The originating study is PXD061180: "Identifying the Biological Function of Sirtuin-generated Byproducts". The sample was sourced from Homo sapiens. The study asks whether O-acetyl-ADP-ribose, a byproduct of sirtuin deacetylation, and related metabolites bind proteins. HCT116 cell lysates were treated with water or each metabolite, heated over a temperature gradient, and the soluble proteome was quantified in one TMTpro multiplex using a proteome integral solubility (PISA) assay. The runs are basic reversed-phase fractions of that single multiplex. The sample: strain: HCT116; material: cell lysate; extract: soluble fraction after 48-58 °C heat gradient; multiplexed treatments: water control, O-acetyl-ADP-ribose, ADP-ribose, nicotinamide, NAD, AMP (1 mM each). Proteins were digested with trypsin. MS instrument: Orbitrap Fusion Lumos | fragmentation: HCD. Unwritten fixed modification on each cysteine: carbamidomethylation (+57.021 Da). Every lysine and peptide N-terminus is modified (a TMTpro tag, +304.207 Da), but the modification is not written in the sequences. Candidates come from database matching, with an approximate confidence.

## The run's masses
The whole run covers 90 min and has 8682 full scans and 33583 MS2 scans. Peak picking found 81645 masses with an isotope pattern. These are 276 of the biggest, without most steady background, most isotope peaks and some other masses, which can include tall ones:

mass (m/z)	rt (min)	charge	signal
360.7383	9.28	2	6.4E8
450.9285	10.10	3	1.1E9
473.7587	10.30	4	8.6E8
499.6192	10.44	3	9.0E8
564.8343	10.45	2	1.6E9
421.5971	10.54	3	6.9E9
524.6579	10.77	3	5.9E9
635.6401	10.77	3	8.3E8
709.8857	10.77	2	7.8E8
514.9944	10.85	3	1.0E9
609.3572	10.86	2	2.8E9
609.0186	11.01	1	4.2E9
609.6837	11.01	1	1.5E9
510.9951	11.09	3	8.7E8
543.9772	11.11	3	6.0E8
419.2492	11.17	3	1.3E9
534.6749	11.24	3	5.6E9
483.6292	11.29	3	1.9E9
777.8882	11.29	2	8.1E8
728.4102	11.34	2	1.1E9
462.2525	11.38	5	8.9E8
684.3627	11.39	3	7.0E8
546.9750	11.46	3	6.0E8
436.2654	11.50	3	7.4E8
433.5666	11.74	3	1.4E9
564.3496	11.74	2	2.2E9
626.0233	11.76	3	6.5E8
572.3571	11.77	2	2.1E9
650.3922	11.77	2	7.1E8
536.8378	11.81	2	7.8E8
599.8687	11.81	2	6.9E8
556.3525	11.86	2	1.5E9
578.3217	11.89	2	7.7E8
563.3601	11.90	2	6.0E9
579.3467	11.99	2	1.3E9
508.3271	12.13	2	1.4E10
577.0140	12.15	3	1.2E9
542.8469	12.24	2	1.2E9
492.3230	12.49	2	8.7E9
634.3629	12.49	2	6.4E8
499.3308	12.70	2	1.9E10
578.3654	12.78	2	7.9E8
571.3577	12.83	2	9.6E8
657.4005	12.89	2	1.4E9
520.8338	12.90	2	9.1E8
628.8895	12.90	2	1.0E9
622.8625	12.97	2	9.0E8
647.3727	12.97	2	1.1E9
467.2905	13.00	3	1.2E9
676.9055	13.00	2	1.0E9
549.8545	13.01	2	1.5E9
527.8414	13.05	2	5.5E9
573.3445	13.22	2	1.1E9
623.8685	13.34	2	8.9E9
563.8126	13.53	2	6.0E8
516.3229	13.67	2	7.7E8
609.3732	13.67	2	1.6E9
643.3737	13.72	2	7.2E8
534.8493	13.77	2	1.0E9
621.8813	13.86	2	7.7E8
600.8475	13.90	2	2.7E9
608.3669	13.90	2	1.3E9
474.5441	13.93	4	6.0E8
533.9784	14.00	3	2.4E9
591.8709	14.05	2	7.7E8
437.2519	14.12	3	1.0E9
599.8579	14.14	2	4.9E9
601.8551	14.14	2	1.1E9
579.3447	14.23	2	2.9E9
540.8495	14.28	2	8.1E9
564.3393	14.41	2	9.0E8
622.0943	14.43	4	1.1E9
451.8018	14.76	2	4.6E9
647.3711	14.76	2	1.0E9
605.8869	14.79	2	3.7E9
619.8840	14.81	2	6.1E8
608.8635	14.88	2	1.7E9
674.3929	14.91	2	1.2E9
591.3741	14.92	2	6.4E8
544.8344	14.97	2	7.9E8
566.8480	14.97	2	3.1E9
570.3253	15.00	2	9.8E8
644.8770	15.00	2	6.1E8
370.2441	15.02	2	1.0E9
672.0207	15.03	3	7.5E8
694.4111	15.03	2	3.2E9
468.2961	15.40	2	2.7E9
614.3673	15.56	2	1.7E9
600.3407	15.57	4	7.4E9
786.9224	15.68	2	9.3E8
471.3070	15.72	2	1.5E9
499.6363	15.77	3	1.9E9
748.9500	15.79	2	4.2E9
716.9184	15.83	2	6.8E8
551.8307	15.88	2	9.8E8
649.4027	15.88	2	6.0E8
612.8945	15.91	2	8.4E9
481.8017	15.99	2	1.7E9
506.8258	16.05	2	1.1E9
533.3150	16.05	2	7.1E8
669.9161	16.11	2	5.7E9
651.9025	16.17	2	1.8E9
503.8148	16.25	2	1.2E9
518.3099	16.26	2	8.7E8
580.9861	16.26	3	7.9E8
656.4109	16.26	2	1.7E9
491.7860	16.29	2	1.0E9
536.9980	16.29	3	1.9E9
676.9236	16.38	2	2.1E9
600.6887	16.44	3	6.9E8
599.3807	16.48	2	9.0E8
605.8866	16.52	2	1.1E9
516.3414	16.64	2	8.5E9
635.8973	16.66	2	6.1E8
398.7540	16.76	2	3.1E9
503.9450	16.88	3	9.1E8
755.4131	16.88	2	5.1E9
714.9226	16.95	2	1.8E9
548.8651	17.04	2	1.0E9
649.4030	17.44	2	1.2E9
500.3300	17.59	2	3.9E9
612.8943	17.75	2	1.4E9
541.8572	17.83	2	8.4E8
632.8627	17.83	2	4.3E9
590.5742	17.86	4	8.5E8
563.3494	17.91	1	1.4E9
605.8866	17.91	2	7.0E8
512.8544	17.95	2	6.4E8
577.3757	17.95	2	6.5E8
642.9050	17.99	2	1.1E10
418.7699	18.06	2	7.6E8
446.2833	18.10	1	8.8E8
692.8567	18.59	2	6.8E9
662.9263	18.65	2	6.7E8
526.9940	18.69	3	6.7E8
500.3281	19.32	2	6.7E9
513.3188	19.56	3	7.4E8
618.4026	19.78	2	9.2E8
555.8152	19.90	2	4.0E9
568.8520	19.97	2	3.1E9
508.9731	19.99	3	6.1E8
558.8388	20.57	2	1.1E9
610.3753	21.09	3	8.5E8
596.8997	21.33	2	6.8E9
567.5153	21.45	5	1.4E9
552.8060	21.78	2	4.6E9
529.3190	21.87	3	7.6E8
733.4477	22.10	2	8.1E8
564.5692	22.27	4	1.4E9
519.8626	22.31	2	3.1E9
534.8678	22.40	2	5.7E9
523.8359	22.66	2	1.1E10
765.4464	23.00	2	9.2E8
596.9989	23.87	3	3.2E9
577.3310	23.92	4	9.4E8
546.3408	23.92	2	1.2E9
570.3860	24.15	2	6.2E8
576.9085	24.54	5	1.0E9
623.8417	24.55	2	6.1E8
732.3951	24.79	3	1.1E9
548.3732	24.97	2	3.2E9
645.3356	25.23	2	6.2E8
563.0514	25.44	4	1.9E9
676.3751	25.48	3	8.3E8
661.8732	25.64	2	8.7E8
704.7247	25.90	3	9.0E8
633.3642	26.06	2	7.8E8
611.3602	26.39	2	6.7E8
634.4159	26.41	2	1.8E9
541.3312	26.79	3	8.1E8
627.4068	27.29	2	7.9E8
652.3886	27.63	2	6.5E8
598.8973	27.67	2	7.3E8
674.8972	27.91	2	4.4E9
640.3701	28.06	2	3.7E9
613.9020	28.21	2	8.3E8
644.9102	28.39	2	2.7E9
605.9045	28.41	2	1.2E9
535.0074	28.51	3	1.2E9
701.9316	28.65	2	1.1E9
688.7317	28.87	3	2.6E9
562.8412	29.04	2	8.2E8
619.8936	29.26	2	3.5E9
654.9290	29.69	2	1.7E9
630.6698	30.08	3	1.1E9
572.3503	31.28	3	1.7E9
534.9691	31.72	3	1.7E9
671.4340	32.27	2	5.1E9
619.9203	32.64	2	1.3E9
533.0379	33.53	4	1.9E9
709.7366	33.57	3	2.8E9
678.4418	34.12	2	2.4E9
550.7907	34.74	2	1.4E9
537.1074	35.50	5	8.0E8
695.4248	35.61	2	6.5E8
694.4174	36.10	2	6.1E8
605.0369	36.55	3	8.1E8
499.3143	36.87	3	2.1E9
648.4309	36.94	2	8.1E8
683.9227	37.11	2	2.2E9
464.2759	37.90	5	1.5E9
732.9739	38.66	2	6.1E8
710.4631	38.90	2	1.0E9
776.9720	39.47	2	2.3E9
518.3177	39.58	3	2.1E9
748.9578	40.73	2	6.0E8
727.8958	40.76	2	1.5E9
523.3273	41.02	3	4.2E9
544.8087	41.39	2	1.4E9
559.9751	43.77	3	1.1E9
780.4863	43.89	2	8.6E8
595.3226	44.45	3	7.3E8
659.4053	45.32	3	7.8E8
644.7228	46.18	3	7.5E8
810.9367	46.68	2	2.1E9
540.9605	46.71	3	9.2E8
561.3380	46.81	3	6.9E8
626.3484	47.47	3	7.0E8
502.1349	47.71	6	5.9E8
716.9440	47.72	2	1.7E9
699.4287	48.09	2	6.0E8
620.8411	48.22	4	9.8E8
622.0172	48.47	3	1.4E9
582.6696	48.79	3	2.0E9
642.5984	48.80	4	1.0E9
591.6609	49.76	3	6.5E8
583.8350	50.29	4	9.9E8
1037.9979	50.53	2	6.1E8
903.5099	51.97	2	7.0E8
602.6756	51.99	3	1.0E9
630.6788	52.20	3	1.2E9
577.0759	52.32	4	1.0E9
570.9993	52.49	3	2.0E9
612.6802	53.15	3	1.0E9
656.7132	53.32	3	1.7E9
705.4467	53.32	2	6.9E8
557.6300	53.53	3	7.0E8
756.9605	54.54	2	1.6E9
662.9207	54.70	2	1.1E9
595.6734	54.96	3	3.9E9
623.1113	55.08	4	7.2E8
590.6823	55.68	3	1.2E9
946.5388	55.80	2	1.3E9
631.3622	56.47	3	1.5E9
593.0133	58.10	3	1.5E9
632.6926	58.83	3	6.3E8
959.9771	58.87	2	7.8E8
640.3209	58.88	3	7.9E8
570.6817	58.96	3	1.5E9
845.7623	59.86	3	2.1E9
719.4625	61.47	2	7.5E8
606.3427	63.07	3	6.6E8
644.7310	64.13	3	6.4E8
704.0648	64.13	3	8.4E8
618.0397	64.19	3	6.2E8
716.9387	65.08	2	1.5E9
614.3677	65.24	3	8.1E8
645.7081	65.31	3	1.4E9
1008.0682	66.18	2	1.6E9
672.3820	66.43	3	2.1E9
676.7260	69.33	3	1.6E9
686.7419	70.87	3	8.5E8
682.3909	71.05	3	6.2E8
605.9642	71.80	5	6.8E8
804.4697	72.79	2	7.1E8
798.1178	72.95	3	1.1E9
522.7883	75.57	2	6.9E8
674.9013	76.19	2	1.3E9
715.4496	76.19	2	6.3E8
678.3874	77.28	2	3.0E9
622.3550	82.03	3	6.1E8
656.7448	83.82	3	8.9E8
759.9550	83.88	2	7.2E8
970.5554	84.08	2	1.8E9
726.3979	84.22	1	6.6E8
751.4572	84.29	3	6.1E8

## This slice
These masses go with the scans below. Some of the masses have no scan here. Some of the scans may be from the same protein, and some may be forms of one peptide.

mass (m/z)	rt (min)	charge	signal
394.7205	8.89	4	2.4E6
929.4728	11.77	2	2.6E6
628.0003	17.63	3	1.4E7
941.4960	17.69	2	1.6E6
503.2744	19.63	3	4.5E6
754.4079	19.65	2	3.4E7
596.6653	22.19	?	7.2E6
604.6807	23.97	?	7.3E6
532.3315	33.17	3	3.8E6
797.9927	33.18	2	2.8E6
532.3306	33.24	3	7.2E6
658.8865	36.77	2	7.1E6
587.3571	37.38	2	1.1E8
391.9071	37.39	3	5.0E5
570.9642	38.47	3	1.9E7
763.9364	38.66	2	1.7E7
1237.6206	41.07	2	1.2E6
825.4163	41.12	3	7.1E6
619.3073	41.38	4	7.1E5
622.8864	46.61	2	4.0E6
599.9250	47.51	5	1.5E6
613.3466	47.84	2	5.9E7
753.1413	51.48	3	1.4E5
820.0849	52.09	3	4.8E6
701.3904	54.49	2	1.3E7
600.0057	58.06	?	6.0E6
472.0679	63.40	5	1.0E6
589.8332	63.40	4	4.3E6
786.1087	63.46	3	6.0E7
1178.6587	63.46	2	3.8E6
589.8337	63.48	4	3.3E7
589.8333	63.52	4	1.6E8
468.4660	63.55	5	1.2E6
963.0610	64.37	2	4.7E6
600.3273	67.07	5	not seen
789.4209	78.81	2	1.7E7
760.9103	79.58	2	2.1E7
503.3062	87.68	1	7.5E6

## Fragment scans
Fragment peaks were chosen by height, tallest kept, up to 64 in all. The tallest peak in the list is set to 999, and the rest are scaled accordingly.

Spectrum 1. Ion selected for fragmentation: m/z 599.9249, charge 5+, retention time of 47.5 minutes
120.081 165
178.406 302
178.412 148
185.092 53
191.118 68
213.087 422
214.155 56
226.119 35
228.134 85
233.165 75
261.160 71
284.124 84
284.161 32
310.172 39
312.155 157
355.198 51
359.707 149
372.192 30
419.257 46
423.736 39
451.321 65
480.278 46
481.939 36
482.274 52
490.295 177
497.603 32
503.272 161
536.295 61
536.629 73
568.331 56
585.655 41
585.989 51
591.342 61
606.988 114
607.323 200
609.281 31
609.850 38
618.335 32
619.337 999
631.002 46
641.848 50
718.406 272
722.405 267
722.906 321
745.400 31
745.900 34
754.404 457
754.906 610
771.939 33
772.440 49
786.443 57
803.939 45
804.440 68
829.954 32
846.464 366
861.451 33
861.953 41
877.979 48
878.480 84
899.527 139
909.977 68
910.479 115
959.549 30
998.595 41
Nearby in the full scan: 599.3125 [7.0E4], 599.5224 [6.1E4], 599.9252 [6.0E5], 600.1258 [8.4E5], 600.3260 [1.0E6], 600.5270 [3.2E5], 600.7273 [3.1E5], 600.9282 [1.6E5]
Ions assigned: 451.321 y1 +K; 786.443 y4 +D(-18.01)HT; 899.527 y5 +I; 998.595 y6 +V; 568.331 y7++ +H; 641.848 y8++ +M(+15.99); 754.404 y10++ +PQ; 503.272 y10+++; 803.939 y11++ +V; 536.295 y11+++; 861.451 y12++ +D; 909.977 y13++ +P; 606.988 y13+++; 419.257 b2 +GG; 490.295 b3 +A; 619.337 b4 +E; 718.406 b5 +V; 846.464 b6 +Q; 959.549 b7 +I; 609.850 y8-CH4SO++; 722.405 y10-CH4SO++; 745.400 y10-H2O++; 771.939 y11-CH4SO++; 877.979 y13-CH4SO++; 591.342 a4; 185.092 internal PD-CO; 213.087 internal PD; 226.119 internal PQ; 228.134 internal VQ; 233.165 internal IF-CO; 261.160 internal IF; 284.124 internal APD; 312.155 internal PDV; 609.281 internal PQM(+15.99)HV; 120.081 imm. F; 536.629 y11+++ 13C; 607.323 y13+++ 13C; 722.906 y10-CH4SO++ 13C; 745.900 y10-H2O++ 13C; 754.906 y10++ 13C; 772.440 y11-CH4SO++ 13C; 804.440 y11++ 13C; 861.953 y12++ 13C; 878.480 y13-CH4SO++ 13C; 910.479 y13++ 13C
Peptide call: GGAEVQIFAPDVPQM(+15.99)HVID(-18.01)HTK
Assignment confidence: 45%
Next best: GGAEVQIFAPDVPQM(+15.99)HVIDHT(-18.01)K 40%

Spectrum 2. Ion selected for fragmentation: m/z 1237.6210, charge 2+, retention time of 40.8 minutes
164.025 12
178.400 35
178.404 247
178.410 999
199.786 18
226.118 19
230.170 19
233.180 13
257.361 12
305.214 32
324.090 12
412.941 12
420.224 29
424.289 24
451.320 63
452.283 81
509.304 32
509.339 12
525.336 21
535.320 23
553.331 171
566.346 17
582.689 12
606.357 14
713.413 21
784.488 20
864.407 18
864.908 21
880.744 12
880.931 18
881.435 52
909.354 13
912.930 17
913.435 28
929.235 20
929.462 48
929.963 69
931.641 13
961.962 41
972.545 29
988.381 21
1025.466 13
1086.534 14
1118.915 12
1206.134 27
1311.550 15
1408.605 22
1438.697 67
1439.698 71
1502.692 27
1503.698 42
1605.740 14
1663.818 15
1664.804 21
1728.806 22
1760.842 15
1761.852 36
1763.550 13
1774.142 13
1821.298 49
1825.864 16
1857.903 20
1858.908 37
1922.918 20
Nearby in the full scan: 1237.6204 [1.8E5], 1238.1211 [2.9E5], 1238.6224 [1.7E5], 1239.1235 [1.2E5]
Ions assigned: 451.320 y1 +K; 566.346 y2 +D; 713.413 y3 +F; 1502.692 y9; 864.407 y11++ +PQ; 912.930 y12++ +P; 452.283 b1 +F; 553.331 b2 +T; 972.545 b6; 1438.697 y9-CH4SO; 880.931 y12-CH4SO++; 1857.903 y13-CH4SO; 535.320 b2-H2O; 424.289 a1; 525.336 a2; 305.214 intact tag; 864.908 y11++ 13C; 913.435 y12++ 13C; 1439.698 y9-CH4SO 13C; 1503.698 y9 13C; 1858.908 y13-CH4SO 13C
Peptide call: FTPPPQPQQCM(+15.99)EFDK
Assignment confidence: 99%

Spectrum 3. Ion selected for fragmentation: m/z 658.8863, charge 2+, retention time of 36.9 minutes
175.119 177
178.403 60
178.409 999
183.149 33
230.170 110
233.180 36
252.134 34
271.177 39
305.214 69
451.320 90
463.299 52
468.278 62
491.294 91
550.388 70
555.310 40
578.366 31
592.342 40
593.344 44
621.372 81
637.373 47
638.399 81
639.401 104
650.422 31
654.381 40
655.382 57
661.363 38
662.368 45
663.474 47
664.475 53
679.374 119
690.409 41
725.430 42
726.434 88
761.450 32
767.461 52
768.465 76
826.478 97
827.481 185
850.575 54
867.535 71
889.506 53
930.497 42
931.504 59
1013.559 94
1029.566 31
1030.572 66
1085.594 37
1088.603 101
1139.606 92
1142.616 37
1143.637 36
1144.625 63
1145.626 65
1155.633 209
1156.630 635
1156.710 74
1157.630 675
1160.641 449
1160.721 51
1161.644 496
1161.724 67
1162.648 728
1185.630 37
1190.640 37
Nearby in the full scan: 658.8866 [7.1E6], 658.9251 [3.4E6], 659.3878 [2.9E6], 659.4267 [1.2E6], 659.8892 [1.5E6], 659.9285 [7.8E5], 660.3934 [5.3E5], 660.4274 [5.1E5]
Ions assigned: 175.119 y1 +R; 271.177 y5++; 638.399 y6 +P; 725.430 y7 +S; 826.478 y8 +T; 491.294 b1 +W; 592.342 b2 +T; 679.374 b3 +S; 930.497 b6 +PPG; 1029.566 b7 +V; 621.372 y6-NH3; 661.363 b3-H2O; 463.299 a1; 305.214 intact tag
Peptide call: WTSPPGVIR
Assignment confidence: 90%

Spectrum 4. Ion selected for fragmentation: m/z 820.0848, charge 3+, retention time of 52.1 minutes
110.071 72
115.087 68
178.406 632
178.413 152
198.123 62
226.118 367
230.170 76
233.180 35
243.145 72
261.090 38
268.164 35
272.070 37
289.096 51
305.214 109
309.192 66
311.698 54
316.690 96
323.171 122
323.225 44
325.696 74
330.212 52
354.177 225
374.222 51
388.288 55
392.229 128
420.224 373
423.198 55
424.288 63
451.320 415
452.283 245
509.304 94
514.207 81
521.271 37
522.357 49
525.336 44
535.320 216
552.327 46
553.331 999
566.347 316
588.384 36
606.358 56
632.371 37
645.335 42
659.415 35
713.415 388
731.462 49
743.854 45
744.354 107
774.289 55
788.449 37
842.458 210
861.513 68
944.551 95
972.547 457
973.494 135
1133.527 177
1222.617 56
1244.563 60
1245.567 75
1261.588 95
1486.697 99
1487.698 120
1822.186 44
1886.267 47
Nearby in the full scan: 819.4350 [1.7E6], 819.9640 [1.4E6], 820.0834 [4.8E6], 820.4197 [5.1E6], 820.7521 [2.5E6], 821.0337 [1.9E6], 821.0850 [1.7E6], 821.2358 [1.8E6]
Against scan 2, this peptide measures about 15.99 Da lighter. Recurring here: that scan's b1, b2, b6, y1, y2 and y3. Shifted by that mass: that scan's y9 to 1486.697.
Ions assigned: 451.320 y1 +K; 566.347 y2 +D; 713.415 y3 +F; 842.458 y4 +E; 973.494 y5 +M; 1133.527 y6 +C; 1261.588 y7 +Q; 1486.697 y9 +PQ; 743.854 y9++; 452.283 b1 +F; 553.331 b2 +T; 972.547 b6; 1244.563 y7-NH3; 535.320 b2-H2O; 632.371 b3-H2O; 424.288 a1; 525.336 a2; 944.551 a6; 198.123 internal PQ-CO; 226.118 internal PQ; 261.090 internal ME; 289.096 internal QC; 323.171 internal PPQ; 354.177 internal QPQ; 420.224 internal PPPQ; 514.207 internal PQQC; 645.335 internal PPPQPQ; 774.289 internal PQQCME; 305.214 intact tag; 1245.567 y7-NH3 13C; 1487.698 y9 13C
Peptide call: FTPPPQPQQCMEFDK
Assignment confidence: 99%

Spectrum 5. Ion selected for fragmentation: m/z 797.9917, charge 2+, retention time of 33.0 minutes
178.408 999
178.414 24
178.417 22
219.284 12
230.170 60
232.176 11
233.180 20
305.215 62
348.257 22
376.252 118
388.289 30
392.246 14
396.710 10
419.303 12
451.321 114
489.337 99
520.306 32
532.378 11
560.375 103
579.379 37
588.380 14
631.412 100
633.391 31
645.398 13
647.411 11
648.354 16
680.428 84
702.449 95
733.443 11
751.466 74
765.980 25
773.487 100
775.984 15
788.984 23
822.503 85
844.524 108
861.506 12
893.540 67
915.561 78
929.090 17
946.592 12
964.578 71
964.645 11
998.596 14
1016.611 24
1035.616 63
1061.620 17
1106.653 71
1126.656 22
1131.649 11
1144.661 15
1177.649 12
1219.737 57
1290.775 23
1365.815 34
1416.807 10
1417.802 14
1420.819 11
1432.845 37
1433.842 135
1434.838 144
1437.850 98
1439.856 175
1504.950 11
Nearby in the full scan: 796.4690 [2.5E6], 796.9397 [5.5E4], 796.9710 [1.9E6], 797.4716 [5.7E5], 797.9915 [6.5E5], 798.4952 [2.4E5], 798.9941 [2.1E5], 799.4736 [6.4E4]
Ions assigned: 451.321 y1 +K; 579.379 y2 +Q; 680.428 y3 +T; 751.466 y4 +A; 822.503 y5 +A; 893.540 y6 +A; 964.578 y7 +A; 1035.616 y8 +A; 1106.653 y9 +A; 1219.737 y10 +L; 376.252 b1 +A; 489.337 b2 +L; 560.375 b3 +A; 631.412 b4 +A; 702.449 b5 +A; 773.487 b6 +A; 844.524 b7 +A; 915.561 b8 +A; 1016.611 b9 +T; 1144.661 b10 +Q; 998.596 b9-H2O; 1126.656 b10-H2O; 348.257 a1; 532.378 a3; 788.984 parent-H2O++; 305.215 intact tag
Peptide call: ALAAAAAATQK
Assignment confidence: 99%

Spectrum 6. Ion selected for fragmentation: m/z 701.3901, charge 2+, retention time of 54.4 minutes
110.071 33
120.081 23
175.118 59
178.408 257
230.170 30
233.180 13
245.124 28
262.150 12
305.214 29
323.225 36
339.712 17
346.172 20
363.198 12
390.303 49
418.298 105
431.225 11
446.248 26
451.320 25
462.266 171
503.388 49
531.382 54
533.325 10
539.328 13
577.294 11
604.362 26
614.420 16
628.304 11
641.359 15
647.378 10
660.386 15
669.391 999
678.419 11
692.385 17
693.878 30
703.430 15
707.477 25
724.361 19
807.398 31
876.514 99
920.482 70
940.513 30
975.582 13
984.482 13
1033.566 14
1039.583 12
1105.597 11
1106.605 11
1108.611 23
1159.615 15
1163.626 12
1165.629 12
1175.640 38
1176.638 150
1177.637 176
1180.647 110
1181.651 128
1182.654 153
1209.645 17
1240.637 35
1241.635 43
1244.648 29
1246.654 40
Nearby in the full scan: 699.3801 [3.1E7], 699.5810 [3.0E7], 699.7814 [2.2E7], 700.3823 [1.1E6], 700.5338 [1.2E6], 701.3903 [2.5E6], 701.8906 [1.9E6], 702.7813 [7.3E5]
Ions assigned: 175.118 y1 +R; 262.150 y2 +S; 363.198 y3 +T; 462.266 y4 +V; 577.294 y5 +D; 724.361 y6 +F; 984.482 y8 +IM(+15.99); 418.298 b1 +I; 531.382 b2 +I; 678.419 b3 +M(+15.99); 940.513 b5 +FD; 1039.583 b6 +V; 245.124 y2-NH3; 346.172 y3-NH3; 807.398 y7-CH4SO; 920.482 y8-CH4SO; 614.420 b3-CH4SO; 876.514 b5-CH4SO; 975.582 b6-CH4SO; 1209.645 b8-H2O; 390.303 a1; 503.388 a2; 669.391 parent-CH4SO++; 692.385 parent-H2O++; 120.081 imm. F; 305.214 intact tag
Peptide call: IIM(+15.99)FDVTSR
Assignment confidence: 99%

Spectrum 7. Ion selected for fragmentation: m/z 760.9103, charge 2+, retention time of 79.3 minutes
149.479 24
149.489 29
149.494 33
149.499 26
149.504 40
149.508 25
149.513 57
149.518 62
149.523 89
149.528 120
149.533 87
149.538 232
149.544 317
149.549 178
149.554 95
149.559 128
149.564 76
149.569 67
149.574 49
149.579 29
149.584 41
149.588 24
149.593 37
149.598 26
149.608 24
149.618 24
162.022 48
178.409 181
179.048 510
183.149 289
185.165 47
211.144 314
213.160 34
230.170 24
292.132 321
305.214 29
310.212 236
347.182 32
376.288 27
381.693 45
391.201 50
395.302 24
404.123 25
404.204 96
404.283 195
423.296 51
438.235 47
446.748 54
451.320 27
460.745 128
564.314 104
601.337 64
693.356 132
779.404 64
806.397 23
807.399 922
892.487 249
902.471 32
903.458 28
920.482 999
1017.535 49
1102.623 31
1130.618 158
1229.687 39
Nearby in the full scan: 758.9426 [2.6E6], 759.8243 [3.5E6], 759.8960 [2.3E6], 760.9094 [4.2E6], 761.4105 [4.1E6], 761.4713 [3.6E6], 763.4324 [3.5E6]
Ions assigned: 179.048 y1 +C; 292.132 y2 +L; 391.201 y3 +V; 601.337 y5 +PI; 404.283 b1 +V; 564.314 b2 +C; 693.356 b3 +E; 807.399 b4 +N; 920.482 b5 +I; 1017.535 b6 +P; 1130.618 b7 +I; 1229.687 b8 +V; 902.471 b5-H2O; 903.458 b5-NH3; 376.288 a1; 779.404 a4; 892.487 a5; 1102.623 a7; 183.149 internal IP-CO; 185.165 internal IV-CO; 211.144 internal IP; 213.160 internal IV; 310.212 internal PIV; 404.123 internal CEN; 423.296 internal IPIV; 305.214 intact tag
Peptide call: VCENIPIVLC
Assignment confidence: 99%

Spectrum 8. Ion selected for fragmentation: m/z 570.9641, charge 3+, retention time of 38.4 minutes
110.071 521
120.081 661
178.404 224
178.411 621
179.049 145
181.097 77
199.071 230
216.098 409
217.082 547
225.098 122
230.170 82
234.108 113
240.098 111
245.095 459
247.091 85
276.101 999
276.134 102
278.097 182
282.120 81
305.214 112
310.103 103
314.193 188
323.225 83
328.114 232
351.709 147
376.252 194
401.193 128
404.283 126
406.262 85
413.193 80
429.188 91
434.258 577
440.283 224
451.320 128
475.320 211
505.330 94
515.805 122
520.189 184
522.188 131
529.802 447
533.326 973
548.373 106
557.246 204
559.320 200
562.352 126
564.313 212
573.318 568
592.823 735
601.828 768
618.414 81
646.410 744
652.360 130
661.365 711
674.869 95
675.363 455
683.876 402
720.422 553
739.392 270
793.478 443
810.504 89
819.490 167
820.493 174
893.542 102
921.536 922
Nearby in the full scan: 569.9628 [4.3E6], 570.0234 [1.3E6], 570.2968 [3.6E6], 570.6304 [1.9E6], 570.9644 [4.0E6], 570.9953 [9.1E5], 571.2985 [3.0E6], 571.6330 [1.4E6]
Ions assigned: 234.108 y2 +QS; 434.258 b1 +E; 533.326 b2 +V; 646.410 b3 +L; 793.478 b4 +F; 921.536 b5 +Q; 529.802 b6++ +H; 573.318 b7++ +S; 601.828 b8++ +G; 675.363 b9++ +F; 739.392 b10++ +Q; 216.098 y2-H2O; 217.082 y2-NH3; 564.313 b7-H2O++; 592.823 b8-H2O++; 406.262 a1; 505.330 a2; 618.414 a3; 893.542 a5; 225.098 internal HS; 276.134 internal FQ; 282.120 internal HSG; 413.193 internal FQH; 429.188 internal HSGF; 110.071 imm. H; 120.081 imm. F; 305.214 intact tag
Peptide call: EVLFQHSGFQQS
Assignment confidence: 99%

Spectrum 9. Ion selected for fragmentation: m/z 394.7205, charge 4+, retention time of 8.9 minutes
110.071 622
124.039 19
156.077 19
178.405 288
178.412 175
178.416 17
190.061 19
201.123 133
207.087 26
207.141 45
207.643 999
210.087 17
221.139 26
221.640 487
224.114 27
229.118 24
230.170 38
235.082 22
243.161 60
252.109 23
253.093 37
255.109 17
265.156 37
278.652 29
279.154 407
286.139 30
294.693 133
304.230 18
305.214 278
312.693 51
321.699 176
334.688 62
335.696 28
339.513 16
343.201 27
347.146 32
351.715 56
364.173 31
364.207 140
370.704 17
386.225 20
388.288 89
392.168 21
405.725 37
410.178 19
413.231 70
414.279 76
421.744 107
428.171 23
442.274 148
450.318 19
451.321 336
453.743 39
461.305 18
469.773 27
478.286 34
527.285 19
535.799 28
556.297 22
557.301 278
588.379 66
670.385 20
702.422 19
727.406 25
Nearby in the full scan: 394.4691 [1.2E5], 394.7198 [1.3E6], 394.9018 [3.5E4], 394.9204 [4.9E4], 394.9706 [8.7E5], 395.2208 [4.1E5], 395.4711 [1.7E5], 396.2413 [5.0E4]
Ions assigned: 451.321 y1 +K; 588.379 y2 +H; 294.693 y2++; 702.422 y3 +N; 351.715 y3++; 453.743 y5++ +GM(+15.99); 442.274 b1 +H; 221.640 b1++; 557.301 b2 +D; 279.154 b2++; 670.385 b3 +I; 335.696 b3++; 727.406 b4 +G; 364.207 b4++; 343.201 y3-NH3++; 421.744 y5-CH4SO++; 414.279 a1; 201.123 internal DI-CO; 224.114 internal NH-CO; 229.118 internal DI; 252.109 internal NH; 286.139 internal DIG; 110.071 imm. H; 305.214 intact tag
Peptide call: HDIGM(+15.99)NHK
Assignment confidence: 99%

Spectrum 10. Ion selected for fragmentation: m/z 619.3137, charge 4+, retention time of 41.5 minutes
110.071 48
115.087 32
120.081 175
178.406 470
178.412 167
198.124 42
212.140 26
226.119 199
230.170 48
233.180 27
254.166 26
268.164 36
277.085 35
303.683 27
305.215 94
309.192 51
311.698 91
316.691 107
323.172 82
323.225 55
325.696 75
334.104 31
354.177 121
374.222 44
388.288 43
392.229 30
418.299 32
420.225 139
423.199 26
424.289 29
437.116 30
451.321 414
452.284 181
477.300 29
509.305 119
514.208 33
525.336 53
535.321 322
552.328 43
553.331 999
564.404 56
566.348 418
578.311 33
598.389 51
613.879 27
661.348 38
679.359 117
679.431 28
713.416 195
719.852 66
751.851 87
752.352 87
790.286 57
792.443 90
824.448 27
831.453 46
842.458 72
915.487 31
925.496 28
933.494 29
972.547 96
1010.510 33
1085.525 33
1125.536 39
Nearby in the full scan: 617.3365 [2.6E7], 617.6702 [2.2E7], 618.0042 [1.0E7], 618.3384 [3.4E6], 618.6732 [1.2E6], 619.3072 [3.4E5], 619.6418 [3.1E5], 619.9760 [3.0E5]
The same neutral mass as scan 2, in a different charge state. The peaks in common include that scan's b1, b2, b6, y1, y2 and y3.
Ions assigned: 451.321 y1 +K; 566.348 y2 +D; 713.416 y3 +F; 842.458 y4 +E; 751.851 y9++; 452.284 b1 +F; 553.331 b2 +T; 972.547 b6; 824.448 y4-H2O; 925.496 y5-CH4SO; 1085.525 y6-CH4SO; 719.852 y9-CH4SO++; 535.321 b2-H2O; 424.289 a1; 525.336 a2; 198.124 internal PQ-CO; 226.119 internal PQ; 277.085 internal M(+15.99)E; 323.172 internal PPQ; 354.177 internal QPQ; 420.225 internal PPPQ; 437.116 internal CM(+15.99)E; 514.208 internal PQQC; 790.286 internal PQQCM(+15.99)E; 120.081 imm. F; 305.215 intact tag; 752.352 y9++ 13C
Peptide call: FTPPPQPQQCM(+15.99)EFDK
Assignment confidence: 99%

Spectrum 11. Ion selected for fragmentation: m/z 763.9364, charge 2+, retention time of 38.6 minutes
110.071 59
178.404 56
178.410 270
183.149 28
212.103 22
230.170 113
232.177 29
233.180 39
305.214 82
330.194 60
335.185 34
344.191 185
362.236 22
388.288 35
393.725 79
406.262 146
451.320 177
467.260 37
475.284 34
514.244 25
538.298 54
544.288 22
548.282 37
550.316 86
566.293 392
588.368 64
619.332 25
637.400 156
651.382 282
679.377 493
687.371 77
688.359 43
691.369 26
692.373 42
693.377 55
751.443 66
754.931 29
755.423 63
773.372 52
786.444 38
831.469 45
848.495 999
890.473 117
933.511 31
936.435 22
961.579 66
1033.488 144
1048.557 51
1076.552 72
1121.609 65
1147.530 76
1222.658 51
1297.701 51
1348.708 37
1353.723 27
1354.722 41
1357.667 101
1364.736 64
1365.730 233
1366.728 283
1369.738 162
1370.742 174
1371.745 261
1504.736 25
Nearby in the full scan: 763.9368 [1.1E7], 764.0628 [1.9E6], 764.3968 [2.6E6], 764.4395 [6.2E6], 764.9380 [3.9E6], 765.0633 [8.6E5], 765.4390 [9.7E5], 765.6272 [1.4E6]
Ions assigned: 451.320 y1 +K; 637.400 y2 +W; 751.443 y3 +N; 848.495 y4 +P; 961.579 y5 +I; 1121.609 y6 +C; 406.262 b1 +T; 566.293 b2 +C; 679.377 b3 +I; 890.473 b5 +PN; 1076.552 b6 +W; 831.469 y4-NH3; 548.282 b2-H2O; 538.298 a2; 651.382 a3; 1048.557 a6; 754.931 parent-H2O++; 755.423 parent-NH3++; 212.103 internal PN; 305.214 intact tag
Peptide call: TCIPNWK
Assignment confidence: 99%
Further peaks fit a co-eluting peptide: GTSHVFPINPYGGQPCVR (3+), giving 550.316 b3; 687.371 b4; 773.372 y7; 786.444 b5; 933.511 b6; 936.435 y8; 1033.488 y9; 1147.530 y10; 1357.667 y12; 1504.736 y13

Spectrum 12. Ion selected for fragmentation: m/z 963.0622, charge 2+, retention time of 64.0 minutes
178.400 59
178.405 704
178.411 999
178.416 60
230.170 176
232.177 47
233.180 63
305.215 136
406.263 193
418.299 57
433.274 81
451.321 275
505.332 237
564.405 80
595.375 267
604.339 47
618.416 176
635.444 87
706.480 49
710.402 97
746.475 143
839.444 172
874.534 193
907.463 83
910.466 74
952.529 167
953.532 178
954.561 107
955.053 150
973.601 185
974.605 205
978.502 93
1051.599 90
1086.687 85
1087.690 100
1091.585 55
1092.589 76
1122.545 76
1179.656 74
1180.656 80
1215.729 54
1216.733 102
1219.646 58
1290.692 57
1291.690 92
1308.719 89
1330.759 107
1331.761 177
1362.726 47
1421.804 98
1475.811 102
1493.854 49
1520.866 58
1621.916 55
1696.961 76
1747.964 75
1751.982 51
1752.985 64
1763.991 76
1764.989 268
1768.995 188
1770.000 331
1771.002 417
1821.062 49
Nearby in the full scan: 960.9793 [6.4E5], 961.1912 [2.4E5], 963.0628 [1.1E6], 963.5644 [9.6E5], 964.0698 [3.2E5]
Ions assigned: 451.321 y1 +K; 595.375 y3 +GS; 710.402 y4 +D; 839.444 y5 +E; 952.529 y6 +I; 1051.599 y7 +V; 1179.656 y8 +Q; 406.263 b1 +T; 505.332 b2 +V; 618.416 b3 +L; 746.475 b4 +Q; 874.534 b5 +Q; 973.601 b6 +V; 1086.687 b7 +I; 1215.729 b8 +E; 1330.759 b9 +D; 1290.692 y9-NH3; 954.561 parent-NH3++; 305.215 intact tag; 953.532 y6 13C; 974.605 b6 13C; 1087.690 b7 13C; 1180.656 y8 13C
Peptide call: TVLQQVIEDGSK
Assignment confidence: 99%

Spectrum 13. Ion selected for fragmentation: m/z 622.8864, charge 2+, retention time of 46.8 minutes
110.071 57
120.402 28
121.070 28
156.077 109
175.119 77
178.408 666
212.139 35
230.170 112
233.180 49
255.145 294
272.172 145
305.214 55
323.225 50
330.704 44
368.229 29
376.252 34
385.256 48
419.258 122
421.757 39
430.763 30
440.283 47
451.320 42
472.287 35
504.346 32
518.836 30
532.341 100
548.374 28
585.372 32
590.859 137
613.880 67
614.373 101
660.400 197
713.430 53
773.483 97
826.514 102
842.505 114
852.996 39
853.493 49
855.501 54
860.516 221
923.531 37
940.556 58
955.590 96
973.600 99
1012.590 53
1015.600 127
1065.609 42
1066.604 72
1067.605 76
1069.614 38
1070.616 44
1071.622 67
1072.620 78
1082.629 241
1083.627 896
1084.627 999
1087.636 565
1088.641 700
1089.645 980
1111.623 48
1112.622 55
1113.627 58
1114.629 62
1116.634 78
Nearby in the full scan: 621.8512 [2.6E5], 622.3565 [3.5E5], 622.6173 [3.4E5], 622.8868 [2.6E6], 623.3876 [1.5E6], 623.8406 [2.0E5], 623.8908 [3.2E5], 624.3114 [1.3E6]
Ions assigned: 175.119 y1 +R; 272.172 y2 +P; 385.256 y3 +L; 472.287 y4 +S; 585.372 y5 +L; 713.430 y6 +Q; 826.514 y7 +L; 419.258 b1 +N; 532.341 b2 +L; 660.400 b3 +Q; 773.483 b4 +L; 860.516 b5 +S; 973.600 b6 +L; 255.145 y2-NH3; 368.229 y3-NH3; 842.505 b5-H2O; 955.590 b6-H2O; 504.346 a2; 613.880 parent-H2O++; 614.373 parent-NH3++; 305.214 intact tag
Peptide call: NLQLSLPR
Assignment confidence: 99%

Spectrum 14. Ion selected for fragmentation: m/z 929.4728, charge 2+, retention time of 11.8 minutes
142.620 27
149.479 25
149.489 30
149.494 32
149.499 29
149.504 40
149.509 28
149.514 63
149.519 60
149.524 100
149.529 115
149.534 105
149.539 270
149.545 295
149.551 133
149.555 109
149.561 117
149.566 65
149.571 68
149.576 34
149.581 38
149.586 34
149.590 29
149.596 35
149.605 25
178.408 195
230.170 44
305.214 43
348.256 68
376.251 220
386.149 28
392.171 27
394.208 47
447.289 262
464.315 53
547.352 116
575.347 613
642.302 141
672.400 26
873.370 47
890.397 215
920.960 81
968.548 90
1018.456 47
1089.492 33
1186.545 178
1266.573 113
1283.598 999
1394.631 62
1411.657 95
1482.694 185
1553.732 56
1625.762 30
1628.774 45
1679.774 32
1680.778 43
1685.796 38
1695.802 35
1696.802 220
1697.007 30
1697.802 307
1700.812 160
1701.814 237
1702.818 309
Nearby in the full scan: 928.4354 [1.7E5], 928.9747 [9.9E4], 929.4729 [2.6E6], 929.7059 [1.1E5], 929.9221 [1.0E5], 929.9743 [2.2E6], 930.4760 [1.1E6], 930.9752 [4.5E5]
Ions assigned: 392.171 y3 +CGR; 890.397 y7; 1018.456 y8 +Q; 1089.492 y9 +A; 1186.545 y10 +P; 1283.598 y11 +P; 642.302 y11++; 1411.657 y12 +Q; 1482.694 y13 +A; 376.251 b1 +A; 447.289 b2 +A; 575.347 b3 +Q; 672.400 b4 +P; 968.548 b7 +PAQ; 873.370 y7-NH3; 1266.573 y11-NH3; 1394.631 y12-NH3; 348.256 a1; 547.352 a3; 920.960 parent-NH3++; 386.149 internal QPC; 394.208 internal AQPP; 305.214 intact tag
Peptide call: AAQPPAQPCQLCGR
Assignment confidence: 99%

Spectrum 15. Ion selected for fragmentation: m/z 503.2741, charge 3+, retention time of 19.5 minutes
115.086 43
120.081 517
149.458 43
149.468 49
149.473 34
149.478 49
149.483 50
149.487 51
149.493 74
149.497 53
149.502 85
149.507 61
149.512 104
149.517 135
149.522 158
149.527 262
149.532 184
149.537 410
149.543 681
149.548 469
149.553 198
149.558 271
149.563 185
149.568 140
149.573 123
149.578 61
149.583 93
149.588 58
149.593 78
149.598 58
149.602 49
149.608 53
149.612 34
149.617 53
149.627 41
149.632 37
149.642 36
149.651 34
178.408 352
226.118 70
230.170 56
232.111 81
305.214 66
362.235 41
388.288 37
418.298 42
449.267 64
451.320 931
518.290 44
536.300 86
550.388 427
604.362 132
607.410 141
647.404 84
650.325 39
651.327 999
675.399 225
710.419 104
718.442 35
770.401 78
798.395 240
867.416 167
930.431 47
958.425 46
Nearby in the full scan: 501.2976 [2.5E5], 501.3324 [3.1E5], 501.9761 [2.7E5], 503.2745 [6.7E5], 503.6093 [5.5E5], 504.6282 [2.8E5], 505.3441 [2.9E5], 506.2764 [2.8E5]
Ions assigned: 451.320 y1 +K; 550.388 y2 +V; 710.419 y3 +C; 362.235 b1 +G; 449.267 b2 +S; 536.300 b3 +S; 651.327 b4 +D; 798.395 b5 +F; 958.425 b6 +C; 518.290 b3-H2O; 770.401 a5; 930.431 a6; 120.081 imm. F; 305.214 intact tag
Peptide call: GSSDFCVK
Assignment confidence: 99%

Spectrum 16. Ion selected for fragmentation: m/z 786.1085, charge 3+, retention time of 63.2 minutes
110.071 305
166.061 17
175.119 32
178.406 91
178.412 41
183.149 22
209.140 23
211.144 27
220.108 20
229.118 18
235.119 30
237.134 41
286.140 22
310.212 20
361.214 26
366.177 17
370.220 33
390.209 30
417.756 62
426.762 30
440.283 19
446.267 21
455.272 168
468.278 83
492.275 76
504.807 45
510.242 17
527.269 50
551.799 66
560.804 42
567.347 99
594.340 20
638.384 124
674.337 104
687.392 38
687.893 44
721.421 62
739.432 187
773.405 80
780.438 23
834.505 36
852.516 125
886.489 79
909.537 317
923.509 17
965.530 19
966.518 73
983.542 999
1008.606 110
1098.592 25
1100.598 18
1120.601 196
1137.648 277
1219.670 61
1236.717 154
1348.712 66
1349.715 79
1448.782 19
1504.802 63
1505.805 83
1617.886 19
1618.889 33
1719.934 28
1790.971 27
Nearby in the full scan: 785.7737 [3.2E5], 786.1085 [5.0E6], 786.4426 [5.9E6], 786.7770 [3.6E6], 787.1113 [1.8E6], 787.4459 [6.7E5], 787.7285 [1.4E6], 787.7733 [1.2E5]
Ions assigned: 175.119 y1 +R; 390.209 y3 +TN; 527.269 y4 +H; 674.337 y5 +F; 773.405 y6 +V; 886.489 y7 +L; 983.542 y8 +P; 492.275 y8++; 1120.601 y9 +H; 560.804 y9++; 1219.670 y10 +V; 1348.712 y11 +E; 1504.802 y13 +GV; 1617.886 y14 +L; 468.278 b1 +Y; 567.347 b2 +V; 638.384 b3 +A; 739.432 b4 +T; 852.516 b5 +L; 909.537 b6 +G; 1008.606 b7 +V; 1137.648 b8 +E; 1236.717 b9 +V; 687.392 b10++ +H; 510.242 y4-NH3; 965.530 y8-H2O; 966.518 y8-NH3; 551.799 y9-H2O++; 721.421 b4-H2O; 834.505 b5-H2O; 440.283 a1; 780.438 parent-NH3+++; 183.149 internal PL-CO; 209.140 internal VH-CO; 211.144 internal PL; 229.118 internal VE; 235.119 internal HP; 237.134 internal VH; 286.140 internal GVE; 310.212 internal PLV; 366.177 internal EVH; 594.340 internal PLVFH; 110.071 imm. H; 687.893 b10++ 13C; 1349.715 y11 13C; 1505.805 y13 13C; 1618.889 y14 13C
Peptide call: YVATLGVEVHPLVFHTNR
Assignment confidence: 99%

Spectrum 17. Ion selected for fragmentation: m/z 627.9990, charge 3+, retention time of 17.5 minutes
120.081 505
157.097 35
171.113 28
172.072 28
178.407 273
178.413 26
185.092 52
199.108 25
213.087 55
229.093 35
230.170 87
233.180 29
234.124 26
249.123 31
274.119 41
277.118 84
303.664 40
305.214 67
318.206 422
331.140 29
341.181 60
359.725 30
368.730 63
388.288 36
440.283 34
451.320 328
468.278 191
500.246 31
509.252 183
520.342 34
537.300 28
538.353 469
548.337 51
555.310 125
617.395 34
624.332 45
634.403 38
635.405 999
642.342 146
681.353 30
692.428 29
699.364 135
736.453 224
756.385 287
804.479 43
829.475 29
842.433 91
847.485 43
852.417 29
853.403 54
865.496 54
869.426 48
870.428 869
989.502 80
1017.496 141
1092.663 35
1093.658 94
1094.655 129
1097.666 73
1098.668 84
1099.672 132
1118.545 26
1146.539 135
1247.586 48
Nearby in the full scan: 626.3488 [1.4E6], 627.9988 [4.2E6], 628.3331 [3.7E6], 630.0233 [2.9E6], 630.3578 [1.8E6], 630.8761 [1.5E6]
Ions assigned: 451.320 y1 +K; 538.353 y2 +S; 635.405 y3 +P; 318.206 y3++; 736.453 y4 +T; 368.730 y4++; 865.496 y5 +E; 468.278 b1 +Y; 555.310 b2 +S; 642.342 b3 +S; 699.364 b4 +G; 756.385 b5 +G; 870.428 b6 +N; 1017.496 b7 +F; 1146.539 b8 +E; 1247.586 b9 +T; 520.342 y2-H2O; 617.395 y3-H2O; 359.725 y4-H2O++; 847.485 y5-H2O; 537.300 b2-H2O; 624.332 b3-H2O; 681.353 b4-H2O; 852.417 b6-H2O; 853.403 b6-NH3; 440.283 a1; 842.433 a6; 989.502 a7; 1118.545 a8; 157.097 internal PS-CO; 171.113 internal TP-CO; 172.072 internal GN; 185.092 internal PS; 199.108 internal TP; 229.093 internal GGN; 249.123 internal FE-CO; 277.118 internal FE; 120.081 imm. F; 305.214 intact tag
Peptide call: YSSGGNFETPSK
Assignment confidence: 99%

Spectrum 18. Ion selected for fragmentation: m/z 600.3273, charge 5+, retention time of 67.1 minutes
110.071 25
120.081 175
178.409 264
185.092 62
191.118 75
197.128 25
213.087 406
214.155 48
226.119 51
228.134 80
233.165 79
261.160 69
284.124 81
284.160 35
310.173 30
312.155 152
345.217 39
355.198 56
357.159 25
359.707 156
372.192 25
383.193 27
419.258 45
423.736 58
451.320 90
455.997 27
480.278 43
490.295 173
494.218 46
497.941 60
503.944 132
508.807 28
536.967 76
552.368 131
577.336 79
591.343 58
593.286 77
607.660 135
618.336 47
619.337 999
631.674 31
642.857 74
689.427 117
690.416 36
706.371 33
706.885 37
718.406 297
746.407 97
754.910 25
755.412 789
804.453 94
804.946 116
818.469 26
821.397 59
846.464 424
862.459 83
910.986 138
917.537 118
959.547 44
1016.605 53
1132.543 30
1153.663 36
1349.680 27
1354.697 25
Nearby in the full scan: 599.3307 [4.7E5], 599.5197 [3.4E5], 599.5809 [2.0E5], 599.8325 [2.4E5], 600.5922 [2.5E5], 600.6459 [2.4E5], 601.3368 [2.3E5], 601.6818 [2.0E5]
Ions assigned: 451.320 y1 +K; 552.368 y2 +T; 689.427 y3 +H; 345.217 y3++; 804.453 y4 +D; 917.537 y5 +I; 1016.605 y6 +V; 508.807 y6++; 1153.663 y7 +H; 577.336 y7++; 642.857 y8++ +M; 706.885 y9++ +Q; 755.412 y10++ +P; 503.944 y10+++; 804.946 y11++ +V; 536.967 y11+++; 862.459 y12++ +D; 910.986 y13++ +P; 607.660 y13+++; 419.258 b2 +GG; 490.295 b3 +A; 619.337 b4 +E; 718.406 b5 +V; 846.464 b6 +Q; 959.547 b7 +I; 746.407 y10-H2O++; 591.343 a4; 818.469 a6; 185.092 internal PD-CO; 197.128 internal VP; 213.087 internal PD; 226.119 internal PQ; 228.134 internal VQ; 233.165 internal IF-CO; 261.160 internal IF; 284.124 internal APD; 312.155 internal PDV; 357.159 internal PQM; 383.193 internal APDV; 494.218 internal PQMH; 593.286 internal PQMHV; 706.371 internal PQMHVI; 110.071 imm. H; 120.081 imm. F
Peptide call: GGAEVQIFAPDVPQMHVIDHTK
Assignment confidence: 99%

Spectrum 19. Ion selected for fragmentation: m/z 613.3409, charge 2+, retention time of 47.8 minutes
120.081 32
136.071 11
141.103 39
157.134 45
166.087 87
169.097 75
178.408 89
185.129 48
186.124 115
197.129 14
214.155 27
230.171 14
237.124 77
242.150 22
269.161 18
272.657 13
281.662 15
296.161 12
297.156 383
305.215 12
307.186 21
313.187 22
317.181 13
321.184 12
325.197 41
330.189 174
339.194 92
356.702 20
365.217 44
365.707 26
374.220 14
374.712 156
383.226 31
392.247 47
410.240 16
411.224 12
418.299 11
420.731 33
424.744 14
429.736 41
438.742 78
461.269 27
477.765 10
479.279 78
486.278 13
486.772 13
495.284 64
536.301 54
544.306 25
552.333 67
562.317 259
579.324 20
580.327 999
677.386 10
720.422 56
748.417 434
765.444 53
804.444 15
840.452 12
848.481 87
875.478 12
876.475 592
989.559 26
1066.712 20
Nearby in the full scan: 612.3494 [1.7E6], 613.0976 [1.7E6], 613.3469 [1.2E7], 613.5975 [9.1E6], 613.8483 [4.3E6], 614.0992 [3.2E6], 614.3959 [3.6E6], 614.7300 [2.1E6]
Ions assigned: 166.087 y1 +F; 237.124 y2 +A; 392.247 b1 +S; 479.279 b2 +S; 580.327 b3 +T; 677.386 b4 +P; 748.417 b5 +A; 876.475 b6 +Q; 989.559 b7 +L; 461.269 b2-H2O; 562.317 b3-H2O; 552.333 a3; 720.422 a5; 848.481 a6; 141.103 internal PA-CO; 157.134 internal LA-CO; 169.097 internal PA; 185.129 internal LA; 214.155 internal QL-CO; 242.150 internal QL; 297.156 internal PAQ; 313.187 internal AQL; 410.240 internal PAQL; 120.081 imm. F; 305.215 intact tag
Peptide call: SSTPAQLAF
Assignment confidence: 99%

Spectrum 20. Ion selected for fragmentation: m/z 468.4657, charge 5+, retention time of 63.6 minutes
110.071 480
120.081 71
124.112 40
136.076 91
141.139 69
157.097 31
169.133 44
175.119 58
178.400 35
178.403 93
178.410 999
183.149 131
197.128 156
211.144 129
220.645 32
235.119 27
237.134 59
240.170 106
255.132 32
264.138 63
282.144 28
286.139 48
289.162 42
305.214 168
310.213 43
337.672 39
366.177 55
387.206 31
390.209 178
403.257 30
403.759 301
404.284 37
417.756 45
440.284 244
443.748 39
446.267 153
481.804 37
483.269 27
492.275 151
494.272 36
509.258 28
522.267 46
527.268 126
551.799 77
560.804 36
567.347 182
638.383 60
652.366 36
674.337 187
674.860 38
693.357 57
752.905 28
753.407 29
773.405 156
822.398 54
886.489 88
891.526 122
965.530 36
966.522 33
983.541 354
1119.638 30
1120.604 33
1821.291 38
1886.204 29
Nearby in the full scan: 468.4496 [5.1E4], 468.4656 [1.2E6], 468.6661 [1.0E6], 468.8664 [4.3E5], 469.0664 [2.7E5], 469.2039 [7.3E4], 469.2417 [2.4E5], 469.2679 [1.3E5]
Compared with scan 16, this peptide measures about 18.01 Da lighter. The peaks in common include scan 16's y4, y5, y6, y7, y8, y8++, y9 and y9++. Shifted by that mass: that scan's b6 to 891.526, b8 to 1119.638.
Ions assigned: 175.119 y1 +R; 289.162 y2 +N; 390.209 y3 +T; 527.268 y4 +H; 264.138 y4++; 674.337 y5 +F; 337.672 y5++; 773.405 y6 +V; 387.206 y6++; 886.489 y7 +L; 443.748 y7++; 983.541 y8 +P; 492.275 y8++; 1120.604 y9 +H; 560.804 y9++; 674.860 y11++ +EV; 483.269 y12+++ +V; 752.905 y13++ +G; 567.347 b2 +YV; 638.383 b3 +A; 891.526 b6 +T(-18.01)LG; 1119.638 b8 +VE; 509.258 y4-H2O; 255.132 y4-H2O++; 965.530 y8-H2O; 966.522 y8-NH3; 551.799 y9-H2O++; 440.284 a1; 157.097 internal GV; 169.133 internal T(-18.01)L-CO; 183.149 internal PL-CO; 197.128 internal T(-18.01)L; 211.144 internal PL; 235.119 internal HP; 237.134 internal VH; 286.139 internal GVE; 310.213 internal PLV; 366.177 internal EVH; 110.071 imm. H; 120.081 imm. F; 136.076 imm. Y; 305.214 intact tag; 753.407 y13++ 13C
Peptide call: YVAT(-18.01)LGVEVHPLVFHTNR
Assignment confidence: 90%

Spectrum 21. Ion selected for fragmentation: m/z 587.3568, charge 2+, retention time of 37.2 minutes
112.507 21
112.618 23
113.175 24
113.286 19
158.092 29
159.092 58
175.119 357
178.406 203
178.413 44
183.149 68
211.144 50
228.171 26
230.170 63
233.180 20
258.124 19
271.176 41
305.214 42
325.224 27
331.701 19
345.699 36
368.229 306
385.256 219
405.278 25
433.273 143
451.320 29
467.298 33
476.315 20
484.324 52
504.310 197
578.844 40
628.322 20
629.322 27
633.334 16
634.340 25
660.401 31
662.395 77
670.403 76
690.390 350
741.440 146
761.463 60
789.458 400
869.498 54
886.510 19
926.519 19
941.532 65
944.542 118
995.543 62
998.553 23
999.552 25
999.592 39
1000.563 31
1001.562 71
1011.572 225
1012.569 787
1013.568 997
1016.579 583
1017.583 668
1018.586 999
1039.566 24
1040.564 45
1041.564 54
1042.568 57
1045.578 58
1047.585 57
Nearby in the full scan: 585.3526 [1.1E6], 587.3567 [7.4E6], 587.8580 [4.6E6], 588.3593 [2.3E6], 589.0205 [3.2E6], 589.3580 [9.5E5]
Ions assigned: 175.119 y1 +R; 385.256 y3 +PL; 484.324 y4 +V; 670.403 y5 +W; 741.440 y6 +A; 433.273 b1 +Q; 504.310 b2 +A; 690.390 b3 +W; 789.458 b4 +V; 886.510 b5 +P; 999.592 b6 +L; 158.092 y1-NH3; 271.176 y2-NH3; 368.229 y3-NH3; 467.298 y4-NH3; 405.278 a1; 476.315 a2; 662.395 a3; 761.463 a4; 578.844 parent-NH3++; 159.092 imm. W; 305.214 intact tag
Peptide call: QAWVPLR
Assignment confidence: 99%

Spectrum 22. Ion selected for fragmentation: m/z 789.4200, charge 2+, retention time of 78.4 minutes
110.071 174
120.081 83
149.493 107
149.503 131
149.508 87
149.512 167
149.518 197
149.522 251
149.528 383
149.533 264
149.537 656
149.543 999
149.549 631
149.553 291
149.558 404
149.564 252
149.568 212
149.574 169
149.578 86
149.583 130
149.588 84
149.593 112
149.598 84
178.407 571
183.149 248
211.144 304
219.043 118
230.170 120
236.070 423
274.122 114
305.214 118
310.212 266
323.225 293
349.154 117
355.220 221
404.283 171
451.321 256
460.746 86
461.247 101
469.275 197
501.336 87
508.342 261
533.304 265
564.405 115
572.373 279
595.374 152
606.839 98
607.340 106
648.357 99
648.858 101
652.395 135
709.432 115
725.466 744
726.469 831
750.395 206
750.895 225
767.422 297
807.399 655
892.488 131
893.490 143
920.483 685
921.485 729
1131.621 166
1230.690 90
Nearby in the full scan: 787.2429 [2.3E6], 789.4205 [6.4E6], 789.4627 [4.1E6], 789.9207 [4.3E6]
Relative to scan 7, this peptide measures about 57.02 Da heavier. Recurring here: that scan's b1, b4 and b5. Shifted by that mass: scan 7's y1 to 236.070 (y2 here), y2 to 349.154 (y3 here).
Ions assigned: 236.070 y2 +CG; 349.154 y3 +L; 404.283 b1 +V; 807.399 b4 +CEN; 920.483 b5 +I; 892.488 a5; 305.214 intact tag; 893.490 a5 13C; 921.485 b5 13C
Peptide call: VCENIPIVLCG
Assignment confidence: 70%

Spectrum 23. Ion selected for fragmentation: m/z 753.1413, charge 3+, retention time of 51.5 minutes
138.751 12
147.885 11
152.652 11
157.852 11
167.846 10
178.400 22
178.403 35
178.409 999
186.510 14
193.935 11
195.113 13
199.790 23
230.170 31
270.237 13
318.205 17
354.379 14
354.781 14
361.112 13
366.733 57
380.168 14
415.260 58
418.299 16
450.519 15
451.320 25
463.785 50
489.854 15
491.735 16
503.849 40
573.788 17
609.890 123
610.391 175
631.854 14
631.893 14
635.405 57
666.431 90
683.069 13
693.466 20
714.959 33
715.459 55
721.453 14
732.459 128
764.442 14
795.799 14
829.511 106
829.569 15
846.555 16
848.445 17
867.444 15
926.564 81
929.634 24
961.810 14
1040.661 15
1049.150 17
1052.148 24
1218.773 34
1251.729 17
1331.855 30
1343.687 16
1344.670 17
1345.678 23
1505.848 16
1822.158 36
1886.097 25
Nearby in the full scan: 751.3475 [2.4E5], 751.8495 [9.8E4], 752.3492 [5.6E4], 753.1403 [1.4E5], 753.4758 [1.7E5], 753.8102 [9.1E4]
Ions assigned: 451.320 y1 +K; 635.405 y3 +PS; 318.205 y3++; 732.459 y4 +P; 366.733 y4++; 829.511 y5 +P; 415.260 y5++; 926.564 y6 +P; 463.785 y6++; 1251.729 y9 +PDL; 418.299 b1 +L; 503.849 b4++ +GVK; 1218.773 b6 +PD; 609.890 b6++; 1331.855 b7 +L; 666.431 b7++; 714.959 b8++ +P; 610.391 b6++ 13C; 715.459 b8++ 13C
Peptide call: LGVKPDLPPPPSK
Assignment confidence: 99%

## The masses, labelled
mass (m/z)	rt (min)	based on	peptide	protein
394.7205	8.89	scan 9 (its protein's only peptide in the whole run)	HDIGM(+15.99)NHK	NDRG1 (rests on one peptide)
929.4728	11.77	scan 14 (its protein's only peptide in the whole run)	AAQPPAQPCQLCGR	ZNF428 (rests on one peptide)
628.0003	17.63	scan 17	YSSGGNFETPSK	OCLN
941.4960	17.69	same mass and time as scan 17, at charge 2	YSSGGNFETPSK	OCLN
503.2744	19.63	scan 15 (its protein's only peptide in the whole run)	GSSDFCVK	AHCYL2 (rests on one peptide)
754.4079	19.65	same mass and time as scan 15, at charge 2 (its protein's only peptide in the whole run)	GSSDFCVK	AHCYL2 (rests on one peptide)
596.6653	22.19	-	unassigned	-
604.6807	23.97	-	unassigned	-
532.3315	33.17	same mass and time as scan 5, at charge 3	ALAAAAAATQK	HCFC1
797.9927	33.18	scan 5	ALAAAAAATQK	HCFC1
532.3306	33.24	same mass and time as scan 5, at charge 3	ALAAAAAATQK	HCFC1
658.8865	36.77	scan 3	WTSPPGVIR	OCLN
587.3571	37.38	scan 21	QAWVPLR	PTK7
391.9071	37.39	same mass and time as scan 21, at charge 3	QAWVPLR	PTK7
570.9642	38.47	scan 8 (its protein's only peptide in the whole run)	EVLFQHSGFQQS	PPCDC (rests on one peptide)
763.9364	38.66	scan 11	TCIPNWK	SORL1
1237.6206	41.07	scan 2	FTPPPQPQQCM(+15.99)EFDK	PTK7
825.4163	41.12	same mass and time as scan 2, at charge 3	FTPPPQPQQCM(+15.99)EFDK	PTK7
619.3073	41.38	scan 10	FTPPPQPQQCM(+15.99)EFDK	PTK7
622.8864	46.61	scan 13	NLQLSLPR	SORL1
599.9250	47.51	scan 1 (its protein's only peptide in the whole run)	GGAEVQIFAPDVPQM(+15.99)HVID(-18.01)HTK (site uncertain)	GATD3 (rests on one peptide)
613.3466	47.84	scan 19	SSTPAQLAF	HCFC1
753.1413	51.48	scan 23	LGVKPDLPPPPSK	HCFC1
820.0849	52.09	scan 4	FTPPPQPQQCMEFDK	PTK7
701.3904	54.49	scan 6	IIM(+15.99)FDVTSR	RAN
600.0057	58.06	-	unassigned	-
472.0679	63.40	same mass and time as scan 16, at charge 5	YVATLGVEVHPLVFHTNR	RAN
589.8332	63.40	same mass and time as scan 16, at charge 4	YVATLGVEVHPLVFHTNR	RAN
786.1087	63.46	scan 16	YVATLGVEVHPLVFHTNR	RAN
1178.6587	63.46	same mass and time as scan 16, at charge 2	YVATLGVEVHPLVFHTNR	RAN
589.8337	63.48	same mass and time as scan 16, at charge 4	YVATLGVEVHPLVFHTNR	RAN
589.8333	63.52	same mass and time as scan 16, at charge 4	YVATLGVEVHPLVFHTNR	RAN
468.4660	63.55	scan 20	YVAT(-18.01)LGVEVHPLVFHTNR	RAN
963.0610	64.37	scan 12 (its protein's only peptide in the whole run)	TVLQQVIEDGSK	RARS2 (rests on one peptide)
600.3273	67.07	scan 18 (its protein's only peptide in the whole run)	GGAEVQIFAPDVPQMHVIDHTK	GATD3 (rests on one peptide)
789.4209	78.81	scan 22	VCENIPIVLCG (uncertain)	RAN, if the peptide is right
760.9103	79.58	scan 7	VCENIPIVLC	RAN
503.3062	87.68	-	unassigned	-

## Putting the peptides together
- Scans 2, 4, 10 and 21: 2 peptides of Inactive tyrosine-protein kinase 7 (PTK7, Q13308). These scans cover residues 504-518 and 965-971 of its 1070 residues.
- Scans 3 and 17: 2 peptides of Occludin (OCLN, Q16625). These scans cover residues 58-66 and 368-379 of its 522 residues.
- Scans 5, 19 and 23: 3 peptides of Host cell factor 1 (HCFC1, P51610). These scans cover residues 548-558, 1791-1803 and 1940-1948 of its 2035 residues.
- Scans 6, 7, 16 and 20: 3 peptides of GTP-binding nuclear protein Ran (RAN, P62826). These scans cover residues 39-56, 87-95 and 111-120 of its 216 residues. Scan 22 may belong here too.
- Scans 11 and 13: 2 peptides of Sortilin-related receptor (SORL1, Q92673). These scans cover residues 1483-1489 and 1656-1663 of its 2214 residues.